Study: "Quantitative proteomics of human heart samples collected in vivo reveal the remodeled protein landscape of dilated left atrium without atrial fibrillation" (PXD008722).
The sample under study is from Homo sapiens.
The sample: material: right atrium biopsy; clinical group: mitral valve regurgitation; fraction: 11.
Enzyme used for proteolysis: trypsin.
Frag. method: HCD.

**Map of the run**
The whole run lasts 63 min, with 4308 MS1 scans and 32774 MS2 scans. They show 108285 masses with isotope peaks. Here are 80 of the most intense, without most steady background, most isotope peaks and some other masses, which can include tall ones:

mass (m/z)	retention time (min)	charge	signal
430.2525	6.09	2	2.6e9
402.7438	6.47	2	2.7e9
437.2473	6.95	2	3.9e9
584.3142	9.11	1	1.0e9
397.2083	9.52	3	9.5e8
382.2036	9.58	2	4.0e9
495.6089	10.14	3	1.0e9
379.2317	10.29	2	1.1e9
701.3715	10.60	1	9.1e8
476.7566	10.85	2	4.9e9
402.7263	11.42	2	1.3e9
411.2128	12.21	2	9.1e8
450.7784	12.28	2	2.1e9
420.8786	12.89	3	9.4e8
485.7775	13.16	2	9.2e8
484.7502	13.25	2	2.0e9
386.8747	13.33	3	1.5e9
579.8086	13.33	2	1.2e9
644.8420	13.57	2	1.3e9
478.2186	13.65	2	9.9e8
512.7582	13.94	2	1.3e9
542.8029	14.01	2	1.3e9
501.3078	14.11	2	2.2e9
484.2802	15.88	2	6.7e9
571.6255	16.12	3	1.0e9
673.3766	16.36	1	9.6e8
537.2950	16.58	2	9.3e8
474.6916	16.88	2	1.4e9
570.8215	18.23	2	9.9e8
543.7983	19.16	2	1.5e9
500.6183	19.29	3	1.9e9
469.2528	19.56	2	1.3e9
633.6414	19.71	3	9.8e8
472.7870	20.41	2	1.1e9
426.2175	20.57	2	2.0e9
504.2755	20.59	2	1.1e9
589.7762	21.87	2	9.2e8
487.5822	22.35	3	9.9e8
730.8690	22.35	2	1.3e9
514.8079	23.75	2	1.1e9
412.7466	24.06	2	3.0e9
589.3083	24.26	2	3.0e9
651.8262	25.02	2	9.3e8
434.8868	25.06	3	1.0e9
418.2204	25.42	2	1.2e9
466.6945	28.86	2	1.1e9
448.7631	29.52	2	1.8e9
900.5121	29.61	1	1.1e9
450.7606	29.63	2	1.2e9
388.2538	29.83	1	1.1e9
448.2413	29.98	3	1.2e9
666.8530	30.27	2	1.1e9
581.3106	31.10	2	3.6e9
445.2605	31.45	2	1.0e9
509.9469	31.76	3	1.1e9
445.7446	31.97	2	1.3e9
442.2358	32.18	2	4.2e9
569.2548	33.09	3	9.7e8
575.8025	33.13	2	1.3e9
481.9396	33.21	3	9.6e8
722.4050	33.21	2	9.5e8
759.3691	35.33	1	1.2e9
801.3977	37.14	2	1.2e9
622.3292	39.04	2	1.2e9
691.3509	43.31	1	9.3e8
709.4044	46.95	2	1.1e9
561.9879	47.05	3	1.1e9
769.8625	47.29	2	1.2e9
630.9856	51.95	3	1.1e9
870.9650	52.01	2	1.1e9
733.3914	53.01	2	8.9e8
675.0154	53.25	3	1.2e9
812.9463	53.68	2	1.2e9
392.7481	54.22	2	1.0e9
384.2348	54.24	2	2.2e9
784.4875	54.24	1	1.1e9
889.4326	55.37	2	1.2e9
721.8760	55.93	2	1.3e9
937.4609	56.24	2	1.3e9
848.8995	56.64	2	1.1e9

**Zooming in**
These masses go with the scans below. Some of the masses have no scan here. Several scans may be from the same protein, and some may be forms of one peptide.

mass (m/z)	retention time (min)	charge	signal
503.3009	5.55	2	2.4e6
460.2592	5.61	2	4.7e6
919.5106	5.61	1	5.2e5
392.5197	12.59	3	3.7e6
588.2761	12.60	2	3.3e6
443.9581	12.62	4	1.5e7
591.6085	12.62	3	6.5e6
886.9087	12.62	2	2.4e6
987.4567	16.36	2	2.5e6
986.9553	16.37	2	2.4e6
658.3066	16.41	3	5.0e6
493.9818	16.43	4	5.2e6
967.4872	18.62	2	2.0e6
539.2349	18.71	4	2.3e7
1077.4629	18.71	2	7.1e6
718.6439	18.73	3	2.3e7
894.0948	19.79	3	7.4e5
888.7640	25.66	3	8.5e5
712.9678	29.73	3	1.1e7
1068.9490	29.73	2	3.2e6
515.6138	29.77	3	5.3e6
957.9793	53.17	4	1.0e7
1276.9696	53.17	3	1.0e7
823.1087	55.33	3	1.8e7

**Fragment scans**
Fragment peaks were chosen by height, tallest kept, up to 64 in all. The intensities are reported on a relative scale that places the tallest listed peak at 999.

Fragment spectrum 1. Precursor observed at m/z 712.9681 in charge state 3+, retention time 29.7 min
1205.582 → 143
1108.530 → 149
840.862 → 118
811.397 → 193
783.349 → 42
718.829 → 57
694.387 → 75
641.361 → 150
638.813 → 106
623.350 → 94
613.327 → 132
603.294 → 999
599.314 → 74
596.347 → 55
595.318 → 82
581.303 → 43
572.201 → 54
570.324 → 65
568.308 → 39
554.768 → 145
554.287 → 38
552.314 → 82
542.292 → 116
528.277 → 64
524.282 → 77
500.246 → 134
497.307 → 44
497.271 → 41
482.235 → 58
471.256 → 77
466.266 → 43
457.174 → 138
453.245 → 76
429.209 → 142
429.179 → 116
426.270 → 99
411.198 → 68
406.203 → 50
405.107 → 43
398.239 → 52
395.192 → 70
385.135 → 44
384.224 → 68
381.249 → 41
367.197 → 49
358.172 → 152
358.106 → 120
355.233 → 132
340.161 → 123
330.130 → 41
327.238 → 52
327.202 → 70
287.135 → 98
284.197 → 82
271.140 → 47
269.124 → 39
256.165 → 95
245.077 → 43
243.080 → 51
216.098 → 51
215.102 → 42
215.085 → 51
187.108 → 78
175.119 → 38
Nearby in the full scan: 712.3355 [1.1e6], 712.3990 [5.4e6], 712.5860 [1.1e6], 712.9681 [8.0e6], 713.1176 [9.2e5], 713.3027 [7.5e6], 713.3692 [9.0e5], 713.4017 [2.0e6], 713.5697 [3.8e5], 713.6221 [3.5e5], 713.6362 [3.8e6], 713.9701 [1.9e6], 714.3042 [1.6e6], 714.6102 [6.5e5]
Candidates:
1. C[Pyro-carbamidomethyl]VDVDEC[Carbamidomethyl]APPAEPC[Carbamidomethyl]GKGHR - 75%
Protein: Fibulin-1 (FBLN1, P23142), if the peptide is right
What each peak is: 175.119 = y1, 187.108 = int VD-CO, 215.085 = a2, 215.102 = int VD, 243.080 = b2, 245.077 = int DE, 330.130 = int DVD, 358.106 = b3, 395.192 = int PPAE, 405.107 = int DEC[Carbamidomethyl], 406.203 = y7(2+), 429.179 = a4, 457.174 = b4, 554.768 = y10(2+), 572.201 = b5, 603.294 = y11(2+), 638.813 = y12(2+), 718.829 = y13(2+), 783.349 = y14(2+), 811.397 = y7, 840.862 = y15(2+), 1108.530 = y10, 1205.582 = y11

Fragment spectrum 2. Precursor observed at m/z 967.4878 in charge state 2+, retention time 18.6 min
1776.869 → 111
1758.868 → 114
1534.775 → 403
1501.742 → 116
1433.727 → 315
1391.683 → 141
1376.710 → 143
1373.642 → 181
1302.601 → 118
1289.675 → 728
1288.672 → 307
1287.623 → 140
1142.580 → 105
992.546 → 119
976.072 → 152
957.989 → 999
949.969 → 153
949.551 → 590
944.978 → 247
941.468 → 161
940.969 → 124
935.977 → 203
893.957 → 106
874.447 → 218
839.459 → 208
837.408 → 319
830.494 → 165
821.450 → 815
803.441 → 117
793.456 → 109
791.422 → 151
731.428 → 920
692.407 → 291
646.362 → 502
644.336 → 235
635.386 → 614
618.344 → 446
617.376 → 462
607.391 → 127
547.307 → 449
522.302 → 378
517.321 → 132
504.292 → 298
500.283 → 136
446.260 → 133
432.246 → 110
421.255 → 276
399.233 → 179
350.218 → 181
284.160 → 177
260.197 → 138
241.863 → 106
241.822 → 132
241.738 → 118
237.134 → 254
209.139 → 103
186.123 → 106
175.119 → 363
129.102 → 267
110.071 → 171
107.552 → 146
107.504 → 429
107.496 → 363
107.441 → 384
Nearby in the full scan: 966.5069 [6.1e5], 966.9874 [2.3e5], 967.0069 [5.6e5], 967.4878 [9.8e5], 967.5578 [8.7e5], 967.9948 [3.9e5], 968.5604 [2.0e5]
Candidates:
1. ISTLQANSQTQDESVRR via the M+1 peak - 60%
Protein: FH1/FH2 domain-containing protein 3 (FHOD3, Q2V2M9), if the peptide is right
What each peak is: 175.119 = y1, 284.160 = b3-H2O, 517.321 = y4, 646.362 = y5, 957.989 = precursor-H2O(2+), 1287.623 = b12, 1302.601 = y11-NH3, 1373.642 = y12-NH3, 1758.868 = b16

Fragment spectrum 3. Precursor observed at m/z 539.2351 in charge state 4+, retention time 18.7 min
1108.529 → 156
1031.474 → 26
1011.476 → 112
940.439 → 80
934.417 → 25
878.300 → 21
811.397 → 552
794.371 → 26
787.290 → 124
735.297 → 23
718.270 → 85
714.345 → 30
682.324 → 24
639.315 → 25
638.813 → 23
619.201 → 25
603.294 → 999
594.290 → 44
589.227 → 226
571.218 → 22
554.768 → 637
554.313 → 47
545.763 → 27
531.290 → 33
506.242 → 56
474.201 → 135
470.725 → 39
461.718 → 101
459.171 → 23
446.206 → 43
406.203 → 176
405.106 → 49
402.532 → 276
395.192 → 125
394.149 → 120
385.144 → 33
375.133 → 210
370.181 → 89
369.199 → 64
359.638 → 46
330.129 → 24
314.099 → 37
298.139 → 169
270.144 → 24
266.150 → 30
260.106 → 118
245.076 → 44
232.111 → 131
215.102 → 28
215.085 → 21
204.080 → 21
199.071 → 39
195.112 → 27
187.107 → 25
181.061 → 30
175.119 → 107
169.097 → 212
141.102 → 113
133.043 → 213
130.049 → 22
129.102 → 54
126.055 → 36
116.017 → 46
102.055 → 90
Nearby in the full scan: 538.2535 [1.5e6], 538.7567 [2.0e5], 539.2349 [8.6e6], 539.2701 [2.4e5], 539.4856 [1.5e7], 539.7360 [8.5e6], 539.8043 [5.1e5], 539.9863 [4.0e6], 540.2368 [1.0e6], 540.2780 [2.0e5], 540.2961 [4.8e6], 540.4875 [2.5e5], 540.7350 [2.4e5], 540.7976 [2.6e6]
Candidates:
1. C[Carbamidomethyl]VDVDEC[Carbamidomethyl]APPAEPC[Carbamidomethyl]GKGHR - 99%
Protein: Fibulin-1 (FBLN1, P23142)
What each peak is: 102.055 = Imm-E, 133.043 = a1, 141.102 = int AP-CO, 169.097 = int AP, 175.119 = y1, 187.107 = int VD-CO, 195.112 = int PP, 215.102 = int VD, 232.111 = a2, 245.076 = int DE, 260.106 = b2, 266.150 = int APP, 298.139 = int PAE, 330.129 = int DVD, 369.199 = y3, 370.181 = y10(3+), 375.133 = b3, 395.192 = int PPAE, 402.532 = y11(3+), 405.106 = int DEC[Carbamidomethyl], 406.203 = y7(2+), 446.206 = a4, 459.171 = int DVDE, 461.718 = y8-H2O(2+), 470.725 = y8(2+), 474.201 = b4, 506.242 = y9(2+), 545.763 = y10-H2O(2+), 554.313 = y5, 554.768 = y10(2+), 571.218 = b5-H2O, 589.227 = b5, 594.290 = y11-H2O(2+), 603.294 = y11(2+), 638.813 = y12(2+), 639.315 = y12(2+) iso1, 714.345 = y6, 718.270 = b6, 794.371 = y7-NH3, 811.397 = y7, 878.300 = b7, 940.439 = y8, 1011.476 = y9, 1108.529 = y10

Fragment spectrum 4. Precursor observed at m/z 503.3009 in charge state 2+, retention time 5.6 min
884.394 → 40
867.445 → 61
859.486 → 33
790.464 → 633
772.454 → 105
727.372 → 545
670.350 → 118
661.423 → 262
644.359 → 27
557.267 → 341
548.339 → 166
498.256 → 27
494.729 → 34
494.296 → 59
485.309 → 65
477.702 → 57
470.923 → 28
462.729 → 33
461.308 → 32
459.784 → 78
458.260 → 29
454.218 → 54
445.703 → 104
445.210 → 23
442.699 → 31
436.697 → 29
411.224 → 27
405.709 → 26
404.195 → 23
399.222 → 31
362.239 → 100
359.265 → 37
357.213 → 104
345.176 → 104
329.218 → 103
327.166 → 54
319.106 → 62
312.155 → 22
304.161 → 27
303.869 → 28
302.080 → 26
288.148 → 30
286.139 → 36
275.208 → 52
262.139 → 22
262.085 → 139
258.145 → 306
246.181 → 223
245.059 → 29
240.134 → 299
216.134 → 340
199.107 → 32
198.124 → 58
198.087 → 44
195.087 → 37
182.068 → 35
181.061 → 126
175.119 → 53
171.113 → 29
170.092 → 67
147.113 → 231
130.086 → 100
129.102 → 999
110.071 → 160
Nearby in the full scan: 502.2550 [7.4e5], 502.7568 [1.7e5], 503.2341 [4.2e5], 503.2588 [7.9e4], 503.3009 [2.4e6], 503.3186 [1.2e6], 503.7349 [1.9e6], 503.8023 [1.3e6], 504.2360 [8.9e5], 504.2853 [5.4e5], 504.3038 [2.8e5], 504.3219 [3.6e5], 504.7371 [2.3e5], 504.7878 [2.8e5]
Candidates:
1. SKELSVSKK - 99%
Protein: FH1/FH2 domain-containing protein 3 (FHOD3, Q2V2M9)
What each peak is: 129.102 = y1-H2O, 130.086 = y1-NH3, 147.113 = y1, 198.124 = b2-H2O, 199.107 = b2-NH3, 216.134 = b2, 275.208 = y2, 327.166 = b3-H2O, 345.176 = b3, 362.239 = y3, 458.260 = b4, 459.784 = y8(2+), 461.308 = y4, 494.296 = precursor-H2O(2+), 548.339 = y5, 644.359 = b6, 661.423 = y6, 772.454 = y7-H2O, 790.464 = y7, 859.486 = b8

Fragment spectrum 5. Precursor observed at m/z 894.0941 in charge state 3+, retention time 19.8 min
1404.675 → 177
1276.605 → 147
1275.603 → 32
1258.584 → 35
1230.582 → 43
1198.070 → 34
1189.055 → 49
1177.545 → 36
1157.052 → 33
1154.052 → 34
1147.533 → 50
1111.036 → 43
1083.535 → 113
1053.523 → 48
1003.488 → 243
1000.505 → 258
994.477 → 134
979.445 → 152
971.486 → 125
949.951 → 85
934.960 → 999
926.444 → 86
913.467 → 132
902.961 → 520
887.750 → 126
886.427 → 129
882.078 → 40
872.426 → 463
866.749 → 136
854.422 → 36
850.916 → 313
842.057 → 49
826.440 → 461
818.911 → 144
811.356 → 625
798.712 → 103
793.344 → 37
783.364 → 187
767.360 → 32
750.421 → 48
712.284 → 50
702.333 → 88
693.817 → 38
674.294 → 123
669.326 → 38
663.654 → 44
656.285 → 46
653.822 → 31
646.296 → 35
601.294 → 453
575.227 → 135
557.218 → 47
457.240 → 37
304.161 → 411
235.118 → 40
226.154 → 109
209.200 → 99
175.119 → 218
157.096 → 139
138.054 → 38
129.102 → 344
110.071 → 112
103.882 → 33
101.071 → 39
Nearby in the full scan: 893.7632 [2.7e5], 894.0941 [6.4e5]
Candidates:
1. GVESSDVHPAPTVQQM[Oxidation]SSPKPAEER via the M+1 peak - 99%
Protein: RNA-binding protein 20 (RBM20, Q5T481)
What each peak is: 101.071 = Imm-Q, 110.071 = Imm-H, 129.102 = a2, 157.096 = b2, 175.119 = y1, 226.154 = int PK, 235.118 = int HP, 304.161 = y2, 457.240 = y8(2+), 557.218 = b6-H2O, 575.227 = b6, 601.294 = y5, 656.285 = b7-H2O, 674.294 = b7, 693.817 = y12-NH3(2+), 702.333 = y12(2+), 783.364 = a8, 793.344 = b8-H2O, 798.712 = y22(3+), 811.356 = b8, 818.911 = y15-CH4SO(2+), 826.440 = y7, 850.916 = y15(2+), 872.426 = precursor-CH4SO(3+), 886.427 = y16(2+), 887.750 = precursor-H2O(3+), 902.961 = y17-CH4SO(2+), 913.467 = y8, 926.444 = y17-NH3(2+), 934.960 = y17(2+), 971.486 = y18-CH4SO(2+), 979.445 = b10, 994.477 = y18-H2O(2+), 1000.505 = y9, 1003.488 = y18(2+), 1083.535 = y10-CH4SO, 1147.533 = y10, 1154.052 = y21(2+), 1177.545 = b12, 1189.055 = y22-NH3(2+), 1275.603 = y11, 1276.605 = b13, 1404.675 = b14

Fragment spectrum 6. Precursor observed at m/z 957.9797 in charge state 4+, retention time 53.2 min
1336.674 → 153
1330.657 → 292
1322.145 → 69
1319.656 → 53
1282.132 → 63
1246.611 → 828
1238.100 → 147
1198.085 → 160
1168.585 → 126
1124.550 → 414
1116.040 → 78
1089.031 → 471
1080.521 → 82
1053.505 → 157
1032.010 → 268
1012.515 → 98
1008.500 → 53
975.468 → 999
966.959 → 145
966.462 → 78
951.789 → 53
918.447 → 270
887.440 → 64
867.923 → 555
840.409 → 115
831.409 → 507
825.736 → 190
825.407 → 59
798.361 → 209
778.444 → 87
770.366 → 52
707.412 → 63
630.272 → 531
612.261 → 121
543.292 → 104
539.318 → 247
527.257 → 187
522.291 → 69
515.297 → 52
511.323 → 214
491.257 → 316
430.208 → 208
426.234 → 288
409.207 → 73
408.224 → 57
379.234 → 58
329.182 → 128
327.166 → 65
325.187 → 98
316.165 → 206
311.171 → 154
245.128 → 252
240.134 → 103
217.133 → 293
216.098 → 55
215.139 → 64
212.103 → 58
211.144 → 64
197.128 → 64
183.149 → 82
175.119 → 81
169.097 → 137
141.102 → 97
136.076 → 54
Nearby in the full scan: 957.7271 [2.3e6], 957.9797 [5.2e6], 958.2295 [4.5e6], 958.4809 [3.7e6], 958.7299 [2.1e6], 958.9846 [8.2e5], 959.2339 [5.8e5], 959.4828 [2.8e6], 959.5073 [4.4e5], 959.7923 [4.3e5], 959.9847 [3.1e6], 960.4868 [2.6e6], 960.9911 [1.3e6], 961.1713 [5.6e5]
Candidates:
1. ITNPLPAASSTDPAPFANINTPVLQEDYRQDSQTR via the M+1 peak - 99%
Protein: Isoform 10 of Sorbin and SH3 domain-containing protein 2 (SORBS2, O94875-10)
What each peak is: 136.076 = Imm-Y, 141.102 = int PA-CO, 169.097 = int PA, 175.119 = y1, 183.149 = int PL-CO, 197.128 = b2-H2O, 211.144 = int PL, 212.103 = int NP, 215.139 = b2, 216.098 = int TN, 217.133 = int PF-CO, 240.134 = int PAA, 245.128 = int PF, 311.171 = b3-H2O, 316.165 = int APF, 325.187 = int NPL, 327.166 = int PAAS, 329.182 = b3, 379.234 = int PLPA, 408.224 = b4-H2O, 409.207 = b4-NH3, 426.234 = b4, 430.208 = int PFAN, 491.257 = y4, 511.323 = a5, 522.291 = b5-NH3, 527.257 = y8(2+), 539.318 = b5, 543.292 = int PFANI, 707.412 = b7, 778.444 = b8, 831.409 = y21(3+), 867.923 = y14(2+), 887.440 = y23(3+), 918.447 = y15(2+), 966.462 = y16-H2O(2+), 966.959 = y16-NH3(2+), 975.468 = y16(2+), 1032.010 = y17(2+), 1053.505 = y8, 1080.521 = y18-NH3(2+), 1089.031 = y18(2+), 1116.040 = y19-NH3(2+), 1124.550 = y19(2+), 1168.585 = b12, 1198.085 = y20(2+), 1238.100 = y21-NH3(2+), 1246.611 = y21(2+), 1282.132 = y22(2+), 1319.656 = b14-NH3, 1322.145 = y23-NH3(2+), 1330.657 = y23(2+), 1336.674 = b14

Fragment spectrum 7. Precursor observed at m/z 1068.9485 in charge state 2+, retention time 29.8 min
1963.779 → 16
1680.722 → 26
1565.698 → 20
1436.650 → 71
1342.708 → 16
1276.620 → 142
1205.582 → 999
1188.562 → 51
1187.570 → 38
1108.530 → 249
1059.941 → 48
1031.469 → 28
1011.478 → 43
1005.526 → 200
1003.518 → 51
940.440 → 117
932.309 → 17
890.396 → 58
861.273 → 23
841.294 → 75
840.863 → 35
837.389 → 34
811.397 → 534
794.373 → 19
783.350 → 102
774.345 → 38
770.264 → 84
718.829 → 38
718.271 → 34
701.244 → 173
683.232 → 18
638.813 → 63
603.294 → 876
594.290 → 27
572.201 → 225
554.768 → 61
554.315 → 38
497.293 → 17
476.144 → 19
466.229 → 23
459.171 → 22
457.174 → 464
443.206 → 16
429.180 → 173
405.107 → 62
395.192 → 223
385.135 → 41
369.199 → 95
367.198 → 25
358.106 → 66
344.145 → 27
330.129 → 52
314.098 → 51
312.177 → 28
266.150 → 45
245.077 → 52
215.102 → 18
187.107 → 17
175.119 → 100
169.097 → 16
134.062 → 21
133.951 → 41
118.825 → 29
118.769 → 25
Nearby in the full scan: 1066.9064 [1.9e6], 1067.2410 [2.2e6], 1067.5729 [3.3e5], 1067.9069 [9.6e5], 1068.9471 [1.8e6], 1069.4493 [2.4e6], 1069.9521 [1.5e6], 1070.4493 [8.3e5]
Compared with scan 3, this peptide measures about 17.03 Da lighter. Recurring here: scan 3's y5, y7, y8, y9, y10, y10(2+), y11(2+) and y12(2+). Shifted by that mass: scan 3's b3 to 358.106, b4 to 457.174, b5 to 572.201, b6 to 701.244, b7 to 861.273.
Candidates:
1. C[Pyro-carbamidomethyl]VDVDEC[Carbamidomethyl]APPAEPC[Carbamidomethyl]GKGHR - 70%
Protein: Fibulin-1 (FBLN1, P23142), if the peptide is right
What each peak is: 169.097 = int AP, 175.119 = y1, 187.107 = int VD-CO, 215.102 = int VD, 245.077 = int DE, 266.150 = int APP, 312.177 = y2, 330.129 = int DVD, 344.145 = int VDE, 358.106 = b3, 369.199 = y3, 395.192 = int PPAE, 405.107 = int DEC[Carbamidomethyl], 429.180 = a4, 443.206 = int PC[Carbamidomethyl]GK, 457.174 = b4, 459.171 = int DVDE, 476.144 = int DEC[Carbamidomethyl]A, 497.293 = y4, 554.315 = y5, 554.768 = y10(2+), 572.201 = b5, 594.290 = y11-H2O(2+), 603.294 = y11(2+), 638.813 = y12(2+), 683.232 = b6-H2O, 701.244 = b6, 718.829 = y13(2+), 774.345 = y14-H2O(2+), 783.350 = y14(2+), 794.373 = y7-NH3, 811.397 = y7, 840.863 = y15(2+), 861.273 = b7, 890.396 = y16(2+), 932.309 = b8, 940.440 = y8, 1011.478 = y9, 1059.941 = precursor-H2O(2+), 1108.530 = y10, 1187.570 = y11-H2O, 1188.562 = y11-NH3, 1205.582 = y11, 1276.620 = y12, 1436.650 = y13, 1565.698 = y14, 1680.722 = y15

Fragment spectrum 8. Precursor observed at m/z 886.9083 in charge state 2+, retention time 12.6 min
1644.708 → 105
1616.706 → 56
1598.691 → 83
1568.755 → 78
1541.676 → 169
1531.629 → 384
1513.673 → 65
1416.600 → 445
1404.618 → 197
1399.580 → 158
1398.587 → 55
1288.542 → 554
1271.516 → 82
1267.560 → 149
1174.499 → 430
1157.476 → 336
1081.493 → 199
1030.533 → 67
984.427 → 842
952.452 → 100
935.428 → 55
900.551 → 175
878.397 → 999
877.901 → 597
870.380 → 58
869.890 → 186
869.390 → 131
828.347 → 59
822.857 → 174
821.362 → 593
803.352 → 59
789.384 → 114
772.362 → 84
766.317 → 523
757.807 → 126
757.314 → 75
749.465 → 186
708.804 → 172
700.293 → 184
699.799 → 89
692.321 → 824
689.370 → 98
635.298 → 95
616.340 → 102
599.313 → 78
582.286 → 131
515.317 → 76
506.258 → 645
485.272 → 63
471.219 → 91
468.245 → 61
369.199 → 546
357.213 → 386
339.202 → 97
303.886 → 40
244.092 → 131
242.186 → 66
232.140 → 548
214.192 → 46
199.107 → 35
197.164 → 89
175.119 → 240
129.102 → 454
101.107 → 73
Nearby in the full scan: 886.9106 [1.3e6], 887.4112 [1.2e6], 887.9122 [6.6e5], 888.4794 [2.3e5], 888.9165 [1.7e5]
Candidates:
1. KIDQNW[Trp->Kynurenin]YEGEHHGR - 90%
Protein: Isoform 10 of Sorbin and SH3 domain-containing protein 2 (SORBS2, O94875-10) (or a close relative)
What each peak is: 101.107 = a1, 175.119 = y1, 214.192 = a2, 232.140 = y2, 242.186 = b2, 244.092 = int DQ, 339.202 = b3-H2O, 357.213 = b3, 369.199 = y3, 468.245 = b4-NH3, 471.219 = int IDQN, 485.272 = b4, 506.258 = y4, 582.286 = b5-NH3, 599.313 = b5, 635.298 = y5, 692.321 = y6, 699.799 = y11-H2O(2+), 700.293 = y11-NH3(2+), 708.804 = y11(2+), 757.314 = y12-H2O(2+), 757.807 = y12-NH3(2+), 766.317 = y12(2+), 772.362 = b6-NH3, 789.384 = b6, 803.352 = y7-H2O, 821.362 = y7, 822.857 = y13(2+), 877.901 = precursor-H2O(2+), 878.397 = precursor-NH3(2+), 935.428 = b7-NH3, 952.452 = b7, 984.427 = y8, 1081.493 = b8, 1157.476 = y9-NH3, 1174.499 = y9, 1267.560 = b10, 1271.516 = y10-NH3, 1288.542 = y10, 1398.587 = y11-H2O, 1399.580 = y11-NH3, 1404.618 = b11, 1416.600 = y11, 1513.673 = a12, 1531.629 = y12, 1541.676 = b12, 1598.691 = b13, 1644.708 = y13

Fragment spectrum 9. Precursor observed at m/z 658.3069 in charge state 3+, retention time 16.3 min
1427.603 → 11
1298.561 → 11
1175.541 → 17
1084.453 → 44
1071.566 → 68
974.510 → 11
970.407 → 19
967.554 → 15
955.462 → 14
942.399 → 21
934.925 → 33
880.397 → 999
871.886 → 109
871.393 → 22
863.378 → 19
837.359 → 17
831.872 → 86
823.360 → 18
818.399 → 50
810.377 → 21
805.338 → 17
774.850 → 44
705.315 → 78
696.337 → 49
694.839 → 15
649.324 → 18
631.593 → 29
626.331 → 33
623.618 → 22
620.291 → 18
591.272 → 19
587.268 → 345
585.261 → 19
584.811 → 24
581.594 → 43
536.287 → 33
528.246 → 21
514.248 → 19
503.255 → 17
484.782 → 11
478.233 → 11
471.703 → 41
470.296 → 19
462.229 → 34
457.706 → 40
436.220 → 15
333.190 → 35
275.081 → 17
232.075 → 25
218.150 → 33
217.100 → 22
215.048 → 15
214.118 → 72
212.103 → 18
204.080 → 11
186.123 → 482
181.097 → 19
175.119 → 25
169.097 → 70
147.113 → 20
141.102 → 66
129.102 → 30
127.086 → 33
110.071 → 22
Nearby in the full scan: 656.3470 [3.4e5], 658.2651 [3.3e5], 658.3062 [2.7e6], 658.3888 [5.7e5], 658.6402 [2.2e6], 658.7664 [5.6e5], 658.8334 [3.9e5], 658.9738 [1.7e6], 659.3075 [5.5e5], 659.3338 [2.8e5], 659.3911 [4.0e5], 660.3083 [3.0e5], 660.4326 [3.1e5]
Candidates:
1. NVPNC[Carbamidomethyl]GRGYHLNEEGTR - 99%
Protein: Fibulin-1 (FBLN1, P23142)
What each peak is: 110.071 = Imm-H, 175.119 = y1, 186.123 = a2, 212.103 = int PN, 214.118 = b2, 275.081 = int NC[Carbamidomethyl], 333.190 = y3, 462.229 = y4, 478.233 = y8(2+), 514.248 = int RGYH, 587.268 = y15(3+), 591.272 = y5, 620.291 = y16(3+), 694.839 = y12(2+), 705.315 = y6, 774.850 = y13(2+), 818.399 = y7, 823.360 = y14-NH3(2+), 831.872 = y14(2+), 871.393 = y15-H2O(2+), 871.886 = y15-NH3(2+), 880.397 = y15(2+), 955.462 = y8, 1175.541 = y10

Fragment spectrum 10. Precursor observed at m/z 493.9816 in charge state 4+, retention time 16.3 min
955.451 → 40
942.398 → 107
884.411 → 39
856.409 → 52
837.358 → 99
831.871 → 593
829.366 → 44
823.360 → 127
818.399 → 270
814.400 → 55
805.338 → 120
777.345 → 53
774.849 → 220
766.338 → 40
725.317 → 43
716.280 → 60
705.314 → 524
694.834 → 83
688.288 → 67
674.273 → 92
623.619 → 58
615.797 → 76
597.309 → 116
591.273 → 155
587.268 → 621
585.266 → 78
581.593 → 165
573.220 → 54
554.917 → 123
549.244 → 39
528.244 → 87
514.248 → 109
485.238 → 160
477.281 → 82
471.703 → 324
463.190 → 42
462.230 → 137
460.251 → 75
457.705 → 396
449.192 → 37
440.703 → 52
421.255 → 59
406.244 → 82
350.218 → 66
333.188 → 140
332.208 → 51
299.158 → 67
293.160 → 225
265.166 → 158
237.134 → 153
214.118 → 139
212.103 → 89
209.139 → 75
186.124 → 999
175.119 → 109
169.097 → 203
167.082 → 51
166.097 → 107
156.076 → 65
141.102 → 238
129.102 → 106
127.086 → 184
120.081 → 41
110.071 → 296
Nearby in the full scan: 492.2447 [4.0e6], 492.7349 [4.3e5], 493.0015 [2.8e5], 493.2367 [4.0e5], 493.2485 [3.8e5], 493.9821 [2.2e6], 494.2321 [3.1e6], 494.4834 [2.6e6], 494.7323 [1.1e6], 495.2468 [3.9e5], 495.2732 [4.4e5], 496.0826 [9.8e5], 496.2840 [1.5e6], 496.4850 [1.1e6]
The same neutral mass as scan 9, in a different charge state and at about the same time. Recurring here: that scan's y5, y6, y7, y8, y12(2+), y13(2+), y14(2+) and y15(3+).
Candidates:
1. NVPNC[Carbamidomethyl]GRGYHLNEEGTR - 99%
Protein: Fibulin-1 (FBLN1, P23142)
What each peak is: 110.071 = Imm-H, 175.119 = y1, 186.124 = a2, 212.103 = int PN, 214.118 = b2, 293.160 = b3-H2O, 333.188 = y3, 440.703 = y15(4+), 462.230 = y4, 514.248 = int RGYH, 554.917 = y14(3+), 587.268 = y15(3+), 591.273 = y5, 688.288 = y6-NH3, 694.834 = y12(2+), 705.314 = y6, 766.338 = y13-NH3(2+), 774.849 = y13(2+), 818.399 = y7, 823.360 = y14-NH3(2+), 831.871 = y14(2+), 955.451 = y8

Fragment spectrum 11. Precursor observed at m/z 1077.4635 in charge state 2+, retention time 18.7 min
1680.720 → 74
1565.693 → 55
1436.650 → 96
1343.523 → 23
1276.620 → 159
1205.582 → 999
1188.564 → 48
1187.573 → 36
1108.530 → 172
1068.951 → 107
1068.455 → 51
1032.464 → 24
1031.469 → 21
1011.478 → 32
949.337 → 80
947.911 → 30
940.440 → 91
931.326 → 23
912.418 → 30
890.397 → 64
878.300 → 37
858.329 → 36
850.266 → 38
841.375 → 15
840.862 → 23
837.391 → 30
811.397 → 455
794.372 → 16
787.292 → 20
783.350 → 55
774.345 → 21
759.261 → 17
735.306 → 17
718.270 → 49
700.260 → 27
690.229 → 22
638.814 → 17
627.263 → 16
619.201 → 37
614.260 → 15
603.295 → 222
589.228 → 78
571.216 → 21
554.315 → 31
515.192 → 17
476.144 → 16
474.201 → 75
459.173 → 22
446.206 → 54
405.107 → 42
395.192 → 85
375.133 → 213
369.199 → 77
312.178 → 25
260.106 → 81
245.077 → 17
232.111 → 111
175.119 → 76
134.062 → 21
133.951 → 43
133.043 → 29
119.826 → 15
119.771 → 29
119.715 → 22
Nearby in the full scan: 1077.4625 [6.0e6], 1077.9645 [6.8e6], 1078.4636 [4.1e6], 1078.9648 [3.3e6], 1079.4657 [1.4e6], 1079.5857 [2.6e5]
Same neutral mass as scan 3, at another charge and at about the same time. Shared peaks include that scan's y3, y5, y7, y8, y9, y10, y11(2+) and y12(2+).
Candidates:
1. C[Carbamidomethyl]VDVDEC[Carbamidomethyl]APPAEPC[Carbamidomethyl]GKGHR - 99%
Protein: Fibulin-1 (FBLN1, P23142)
What each peak is: 133.043 = a1, 175.119 = y1, 232.111 = a2, 245.077 = int DE, 260.106 = b2, 312.178 = y2, 369.199 = y3, 375.133 = b3, 395.192 = int PPAE, 405.107 = int DEC[Carbamidomethyl], 446.206 = a4, 459.173 = int DVDE, 474.201 = b4, 476.144 = int DEC[Carbamidomethyl]A, 554.315 = y5, 571.216 = b5-H2O, 589.228 = b5, 603.295 = y11(2+), 638.814 = y12(2+), 700.260 = b6-H2O, 718.270 = b6, 774.345 = y14-H2O(2+), 783.350 = y14(2+), 794.372 = y7-NH3, 811.397 = y7, 840.862 = y15(2+), 878.300 = b7, 890.397 = y16(2+), 931.326 = b8-H2O, 940.440 = y8, 947.911 = y17(2+), 949.337 = b8, 1011.478 = y9, 1068.455 = precursor-H2O(2+), 1068.951 = precursor-NH3(2+), 1108.530 = y10, 1187.573 = y11-H2O, 1188.564 = y11-NH3, 1205.582 = y11, 1276.620 = y12, 1343.523 = b12, 1436.650 = y13, 1565.693 = y14, 1680.720 = y15

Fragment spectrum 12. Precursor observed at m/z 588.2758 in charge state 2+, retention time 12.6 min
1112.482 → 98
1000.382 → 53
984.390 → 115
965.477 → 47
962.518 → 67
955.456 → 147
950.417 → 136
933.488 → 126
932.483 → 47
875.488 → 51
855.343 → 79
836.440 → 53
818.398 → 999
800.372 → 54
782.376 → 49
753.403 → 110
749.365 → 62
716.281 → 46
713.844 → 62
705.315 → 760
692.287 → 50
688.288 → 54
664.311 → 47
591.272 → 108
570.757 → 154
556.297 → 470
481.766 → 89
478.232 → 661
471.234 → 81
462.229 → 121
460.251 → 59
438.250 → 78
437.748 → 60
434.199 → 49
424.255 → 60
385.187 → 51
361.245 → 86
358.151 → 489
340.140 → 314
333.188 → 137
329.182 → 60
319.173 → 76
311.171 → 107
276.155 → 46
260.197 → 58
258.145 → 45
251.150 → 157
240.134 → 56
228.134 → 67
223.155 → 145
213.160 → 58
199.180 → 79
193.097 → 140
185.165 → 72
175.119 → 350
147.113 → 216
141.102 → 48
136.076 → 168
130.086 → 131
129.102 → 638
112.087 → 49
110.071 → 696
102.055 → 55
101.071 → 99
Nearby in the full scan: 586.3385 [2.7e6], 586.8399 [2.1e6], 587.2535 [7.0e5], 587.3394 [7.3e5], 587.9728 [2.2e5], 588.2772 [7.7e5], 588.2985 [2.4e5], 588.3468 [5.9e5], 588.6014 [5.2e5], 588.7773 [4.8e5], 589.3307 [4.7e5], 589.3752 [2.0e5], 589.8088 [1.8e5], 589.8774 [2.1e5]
Against scan 10, this peptide measures about 797.36 Da lighter. The peaks in common include scan 10's y1, y3, y4, y5, y6, y7 and y8.
Candidates:
1. GYHLNEEGTR - 99%
Protein: Fibulin-1 (FBLN1, P23142)
What each peak is: 102.055 = Imm-E, 110.071 = Imm-H, 112.087 = Imm-R-NH3, 136.076 = Imm-Y, 175.119 = y1, 193.097 = a2, 223.155 = int HL-CO, 228.134 = int LN, 251.150 = int HL, 333.188 = y3, 340.140 = b3-H2O, 358.151 = b3, 462.229 = y4, 471.234 = b4, 478.232 = y8(2+), 591.272 = y5, 688.288 = y6-NH3, 705.315 = y6, 818.398 = y7, 955.456 = y8

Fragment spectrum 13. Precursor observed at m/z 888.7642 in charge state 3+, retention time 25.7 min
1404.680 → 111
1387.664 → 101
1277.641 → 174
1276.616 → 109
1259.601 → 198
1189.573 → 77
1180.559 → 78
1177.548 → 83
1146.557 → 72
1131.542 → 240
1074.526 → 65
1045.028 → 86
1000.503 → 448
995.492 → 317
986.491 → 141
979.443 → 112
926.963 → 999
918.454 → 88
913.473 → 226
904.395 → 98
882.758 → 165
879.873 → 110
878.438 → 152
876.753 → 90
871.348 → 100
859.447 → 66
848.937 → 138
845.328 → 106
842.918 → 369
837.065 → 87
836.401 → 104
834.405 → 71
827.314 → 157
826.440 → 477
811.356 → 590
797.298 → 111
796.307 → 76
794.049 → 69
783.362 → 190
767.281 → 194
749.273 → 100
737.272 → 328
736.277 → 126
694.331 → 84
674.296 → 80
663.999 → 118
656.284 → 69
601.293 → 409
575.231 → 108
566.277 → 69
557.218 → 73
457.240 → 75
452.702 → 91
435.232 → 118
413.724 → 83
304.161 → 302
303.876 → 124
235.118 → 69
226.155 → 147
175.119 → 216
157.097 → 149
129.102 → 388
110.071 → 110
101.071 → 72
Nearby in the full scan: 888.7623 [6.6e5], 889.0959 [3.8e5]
Candidates:
1. GVESSDVHPAPTVQQMSSPKPAEER via the M+1 peak - 99%
Protein: RNA-binding protein 20 (RBM20, Q5T481)
What each peak is: 101.071 = Imm-Q, 110.071 = Imm-H, 129.102 = a2, 157.097 = b2, 175.119 = y1, 226.155 = int PK, 235.118 = int HP, 304.161 = y2, 413.724 = y7(2+), 457.240 = y8(2+), 557.218 = b6-H2O, 566.277 = y10(2+), 575.231 = b6, 601.293 = y5, 656.284 = b7-H2O, 674.296 = b7, 694.331 = y12(2+), 783.362 = a8, 811.356 = b8, 826.440 = y7, 834.405 = y15-NH3(2+), 836.401 = y23(3+), 842.918 = y15(2+), 878.438 = y16(2+), 882.758 = precursor-NH3(3+), 913.473 = y8, 918.454 = y17-NH3(2+), 926.963 = y17(2+), 979.443 = b10, 986.491 = y18-H2O(2+), 995.492 = y18(2+), 1000.503 = y9, 1045.028 = y19(2+), 1131.542 = y10, 1177.548 = b12, 1180.559 = b23(2+), 1189.573 = y22(2+), 1259.601 = y11, 1276.616 = b13, 1387.664 = y12, 1404.680 = b14

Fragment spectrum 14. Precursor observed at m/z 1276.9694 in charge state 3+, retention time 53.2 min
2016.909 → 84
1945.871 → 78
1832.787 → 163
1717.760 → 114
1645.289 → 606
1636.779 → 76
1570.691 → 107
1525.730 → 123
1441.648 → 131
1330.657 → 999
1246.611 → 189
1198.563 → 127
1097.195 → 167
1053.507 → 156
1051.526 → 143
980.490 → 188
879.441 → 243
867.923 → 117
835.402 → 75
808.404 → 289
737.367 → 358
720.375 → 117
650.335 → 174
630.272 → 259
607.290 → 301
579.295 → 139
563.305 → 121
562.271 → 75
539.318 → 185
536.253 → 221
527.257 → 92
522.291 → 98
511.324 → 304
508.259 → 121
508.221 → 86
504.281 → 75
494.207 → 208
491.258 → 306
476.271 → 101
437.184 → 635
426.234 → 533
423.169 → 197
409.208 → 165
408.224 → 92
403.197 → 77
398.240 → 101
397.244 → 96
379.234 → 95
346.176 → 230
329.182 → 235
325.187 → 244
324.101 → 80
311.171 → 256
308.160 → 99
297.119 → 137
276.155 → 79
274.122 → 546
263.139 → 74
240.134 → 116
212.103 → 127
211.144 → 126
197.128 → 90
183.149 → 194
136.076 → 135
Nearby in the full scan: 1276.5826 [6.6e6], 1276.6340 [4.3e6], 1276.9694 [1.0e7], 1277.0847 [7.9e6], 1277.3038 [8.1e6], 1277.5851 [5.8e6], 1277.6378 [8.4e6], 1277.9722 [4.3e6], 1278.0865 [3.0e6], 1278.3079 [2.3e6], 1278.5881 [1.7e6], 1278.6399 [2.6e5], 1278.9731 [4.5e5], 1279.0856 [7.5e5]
Candidates:
1. ITNPLPAASSTDPAPFANINTPVLQEDYRQDSQTR via the M+1 peak - 90%
Protein: Isoform 10 of Sorbin and SH3 domain-containing protein 2 (SORBS2, O94875-10)
What each peak is: 136.076 = Imm-Y, 197.128 = b2-H2O, 240.134 = int PAA, 311.171 = b3-H2O, 325.187 = int NPL, 329.182 = b3, 379.234 = int PLPA, 398.240 = a4, 408.224 = b4-H2O, 409.208 = b4-NH3, 426.234 = b4, 491.258 = y4, 511.324 = a5, 522.291 = b5-NH3, 527.257 = y8(2+), 539.318 = b5, 867.923 = y14(2+), 1053.507 = y8, 1246.611 = y21(2+), 1330.657 = y23(2+), 1525.730 = y27(2+), 1636.779 = y30-NH3(2+), 1645.289 = y30(2+)

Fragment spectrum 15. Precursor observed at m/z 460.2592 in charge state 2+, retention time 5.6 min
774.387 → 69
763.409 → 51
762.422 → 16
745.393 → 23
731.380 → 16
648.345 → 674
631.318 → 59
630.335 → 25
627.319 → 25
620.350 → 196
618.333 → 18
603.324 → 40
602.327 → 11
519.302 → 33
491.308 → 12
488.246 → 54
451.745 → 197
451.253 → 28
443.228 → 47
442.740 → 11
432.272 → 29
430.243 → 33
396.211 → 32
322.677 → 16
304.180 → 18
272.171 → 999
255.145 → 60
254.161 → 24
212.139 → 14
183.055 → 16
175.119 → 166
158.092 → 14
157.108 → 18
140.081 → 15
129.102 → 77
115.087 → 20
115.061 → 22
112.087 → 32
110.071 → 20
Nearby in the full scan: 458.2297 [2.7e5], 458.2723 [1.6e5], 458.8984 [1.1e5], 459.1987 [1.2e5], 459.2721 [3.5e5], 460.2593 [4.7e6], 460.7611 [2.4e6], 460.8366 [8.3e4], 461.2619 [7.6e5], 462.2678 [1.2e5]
Candidates:
1. KFRSEPR - 99%
Protein: Isoform 10 of Sorbin and SH3 domain-containing protein 2 (SORBS2, O94875-10) (or a close relative)
What each peak is: 112.087 = Imm-R-NH3, 157.108 = y1-H2O, 158.092 = y1-NH3, 175.119 = y1, 254.161 = y2-H2O, 255.145 = y2-NH3, 272.171 = y2, 322.677 = y5(2+), 396.211 = y6(2+), 432.272 = b3, 451.253 = precursor-H2O(2+), 451.745 = precursor-NH3(2+), 488.246 = y4, 491.308 = a4, 519.302 = b4, 620.350 = a5, 627.319 = y5-NH3, 630.335 = b5-H2O, 631.318 = b5-NH3, 648.345 = b5, 745.393 = b6, 774.387 = y6-NH3

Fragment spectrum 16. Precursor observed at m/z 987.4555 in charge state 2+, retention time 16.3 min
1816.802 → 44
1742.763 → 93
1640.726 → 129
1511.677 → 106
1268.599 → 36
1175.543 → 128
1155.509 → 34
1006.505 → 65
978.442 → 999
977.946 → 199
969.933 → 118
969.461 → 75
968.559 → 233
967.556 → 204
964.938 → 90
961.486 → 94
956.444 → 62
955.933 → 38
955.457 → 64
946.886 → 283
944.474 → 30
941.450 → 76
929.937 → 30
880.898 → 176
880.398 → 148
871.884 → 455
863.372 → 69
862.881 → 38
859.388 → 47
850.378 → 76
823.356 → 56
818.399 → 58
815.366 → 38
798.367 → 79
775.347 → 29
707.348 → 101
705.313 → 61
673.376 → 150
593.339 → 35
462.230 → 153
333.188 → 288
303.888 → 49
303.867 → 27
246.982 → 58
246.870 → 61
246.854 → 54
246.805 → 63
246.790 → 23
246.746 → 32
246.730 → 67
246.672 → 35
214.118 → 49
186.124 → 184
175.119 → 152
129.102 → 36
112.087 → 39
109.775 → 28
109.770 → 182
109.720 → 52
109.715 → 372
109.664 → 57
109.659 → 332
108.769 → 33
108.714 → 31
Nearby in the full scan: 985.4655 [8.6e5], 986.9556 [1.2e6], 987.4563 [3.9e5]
Candidates:
1. NVPNC[Carbamidomethyl]GRGYHLNEEGTR via the M+1 peak - 99%
Protein: Fibulin-1 (FBLN1, P23142)
What each peak is: 112.087 = Imm-R-NH3, 175.119 = y1, 186.124 = a2, 214.118 = b2, 333.188 = y3, 462.230 = y4, 705.313 = y6, 798.367 = b7, 818.399 = y7, 823.356 = y14-NH3(2+), 871.884 = y15-NH3(2+), 880.398 = y15(2+), 880.898 = y15(2+) iso1, 929.937 = y16(2+), 955.457 = y8, 977.946 = precursor-H2O(2+), 978.442 = precursor-NH3(2+), 1155.509 = b10, 1175.543 = y10, 1268.599 = b11, 1511.677 = b13, 1640.726 = b14, 1742.763 = y15-NH3

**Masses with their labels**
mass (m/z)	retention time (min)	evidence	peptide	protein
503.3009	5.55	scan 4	SKELSVSKK	FHOD3
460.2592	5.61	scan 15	KFRSEPR	SORBS2 (or a close relative)
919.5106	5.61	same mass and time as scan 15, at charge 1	KFRSEPR	SORBS2 (or a close relative)
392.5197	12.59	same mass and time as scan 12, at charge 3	GYHLNEEGTR	FBLN1
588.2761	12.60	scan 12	GYHLNEEGTR	FBLN1
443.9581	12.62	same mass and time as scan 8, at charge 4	KIDQNW[Trp->Kynurenin]YEGEHHGR	SORBS2 (or a close relative)
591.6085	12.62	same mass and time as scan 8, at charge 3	KIDQNW[Trp->Kynurenin]YEGEHHGR	SORBS2 (or a close relative)
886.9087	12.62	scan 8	KIDQNW[Trp->Kynurenin]YEGEHHGR	SORBS2 (or a close relative)
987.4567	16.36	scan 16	NVPNC[Carbamidomethyl]GRGYHLNEEGTR via the M+1 peak	FBLN1
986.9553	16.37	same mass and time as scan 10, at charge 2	NVPNC[Carbamidomethyl]GRGYHLNEEGTR	FBLN1
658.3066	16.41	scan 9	NVPNC[Carbamidomethyl]GRGYHLNEEGTR	FBLN1
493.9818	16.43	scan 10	NVPNC[Carbamidomethyl]GRGYHLNEEGTR	FBLN1
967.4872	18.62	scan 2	ISTLQANSQTQDESVRR via the M+1 peak (uncertain)	FHOD3, if the peptide is right
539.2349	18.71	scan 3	C[Carbamidomethyl]VDVDEC[Carbamidomethyl]APPAEPC[Carbamidomethyl]GKGHR	FBLN1
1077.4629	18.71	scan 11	C[Carbamidomethyl]VDVDEC[Carbamidomethyl]APPAEPC[Carbamidomethyl]GKGHR	FBLN1
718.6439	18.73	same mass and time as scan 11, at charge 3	C[Carbamidomethyl]VDVDEC[Carbamidomethyl]APPAEPC[Carbamidomethyl]GKGHR	FBLN1
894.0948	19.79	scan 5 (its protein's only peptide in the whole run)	GVESSDVHPAPTVQQM[Oxidation]SSPKPAEER via the M+1 peak	RBM20 (rests on one peptide)
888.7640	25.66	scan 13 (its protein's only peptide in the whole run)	GVESSDVHPAPTVQQMSSPKPAEER via the M+1 peak	RBM20 (rests on one peptide)
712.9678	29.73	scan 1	C[Pyro-carbamidomethyl]VDVDEC[Carbamidomethyl]APPAEPC[Carbamidomethyl]GKGHR (uncertain)	FBLN1, if the peptide is right
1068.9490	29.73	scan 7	C[Pyro-carbamidomethyl]VDVDEC[Carbamidomethyl]APPAEPC[Carbamidomethyl]GKGHR (uncertain)	FBLN1, if the peptide is right
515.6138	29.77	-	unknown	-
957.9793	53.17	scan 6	ITNPLPAASSTDPAPFANINTPVLQEDYRQDSQTR via the M+1 peak	SORBS2
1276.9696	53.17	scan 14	ITNPLPAASSTDPAPFANINTPVLQEDYRQDSQTR via the M+1 peak	SORBS2
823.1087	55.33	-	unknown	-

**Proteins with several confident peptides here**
- Scans 3, 9, 10, 11, 12 and 16: 3 peptides of Fibulin-1 (FBLN1, P23142). These scans cover residues 337-372 of its 703 residues. Scans 1 and 7 may belong here too.
- Scans 6, 8, 14 and 15: 3 peptides of Isoform 10 of Sorbin and SH3 domain-containing protein 2 (SORBS2, O94875-10). These scans cover residues 27-61, 383-389 and 619-632 of its 824 residues. 2 of the peptides could also come from a close relative.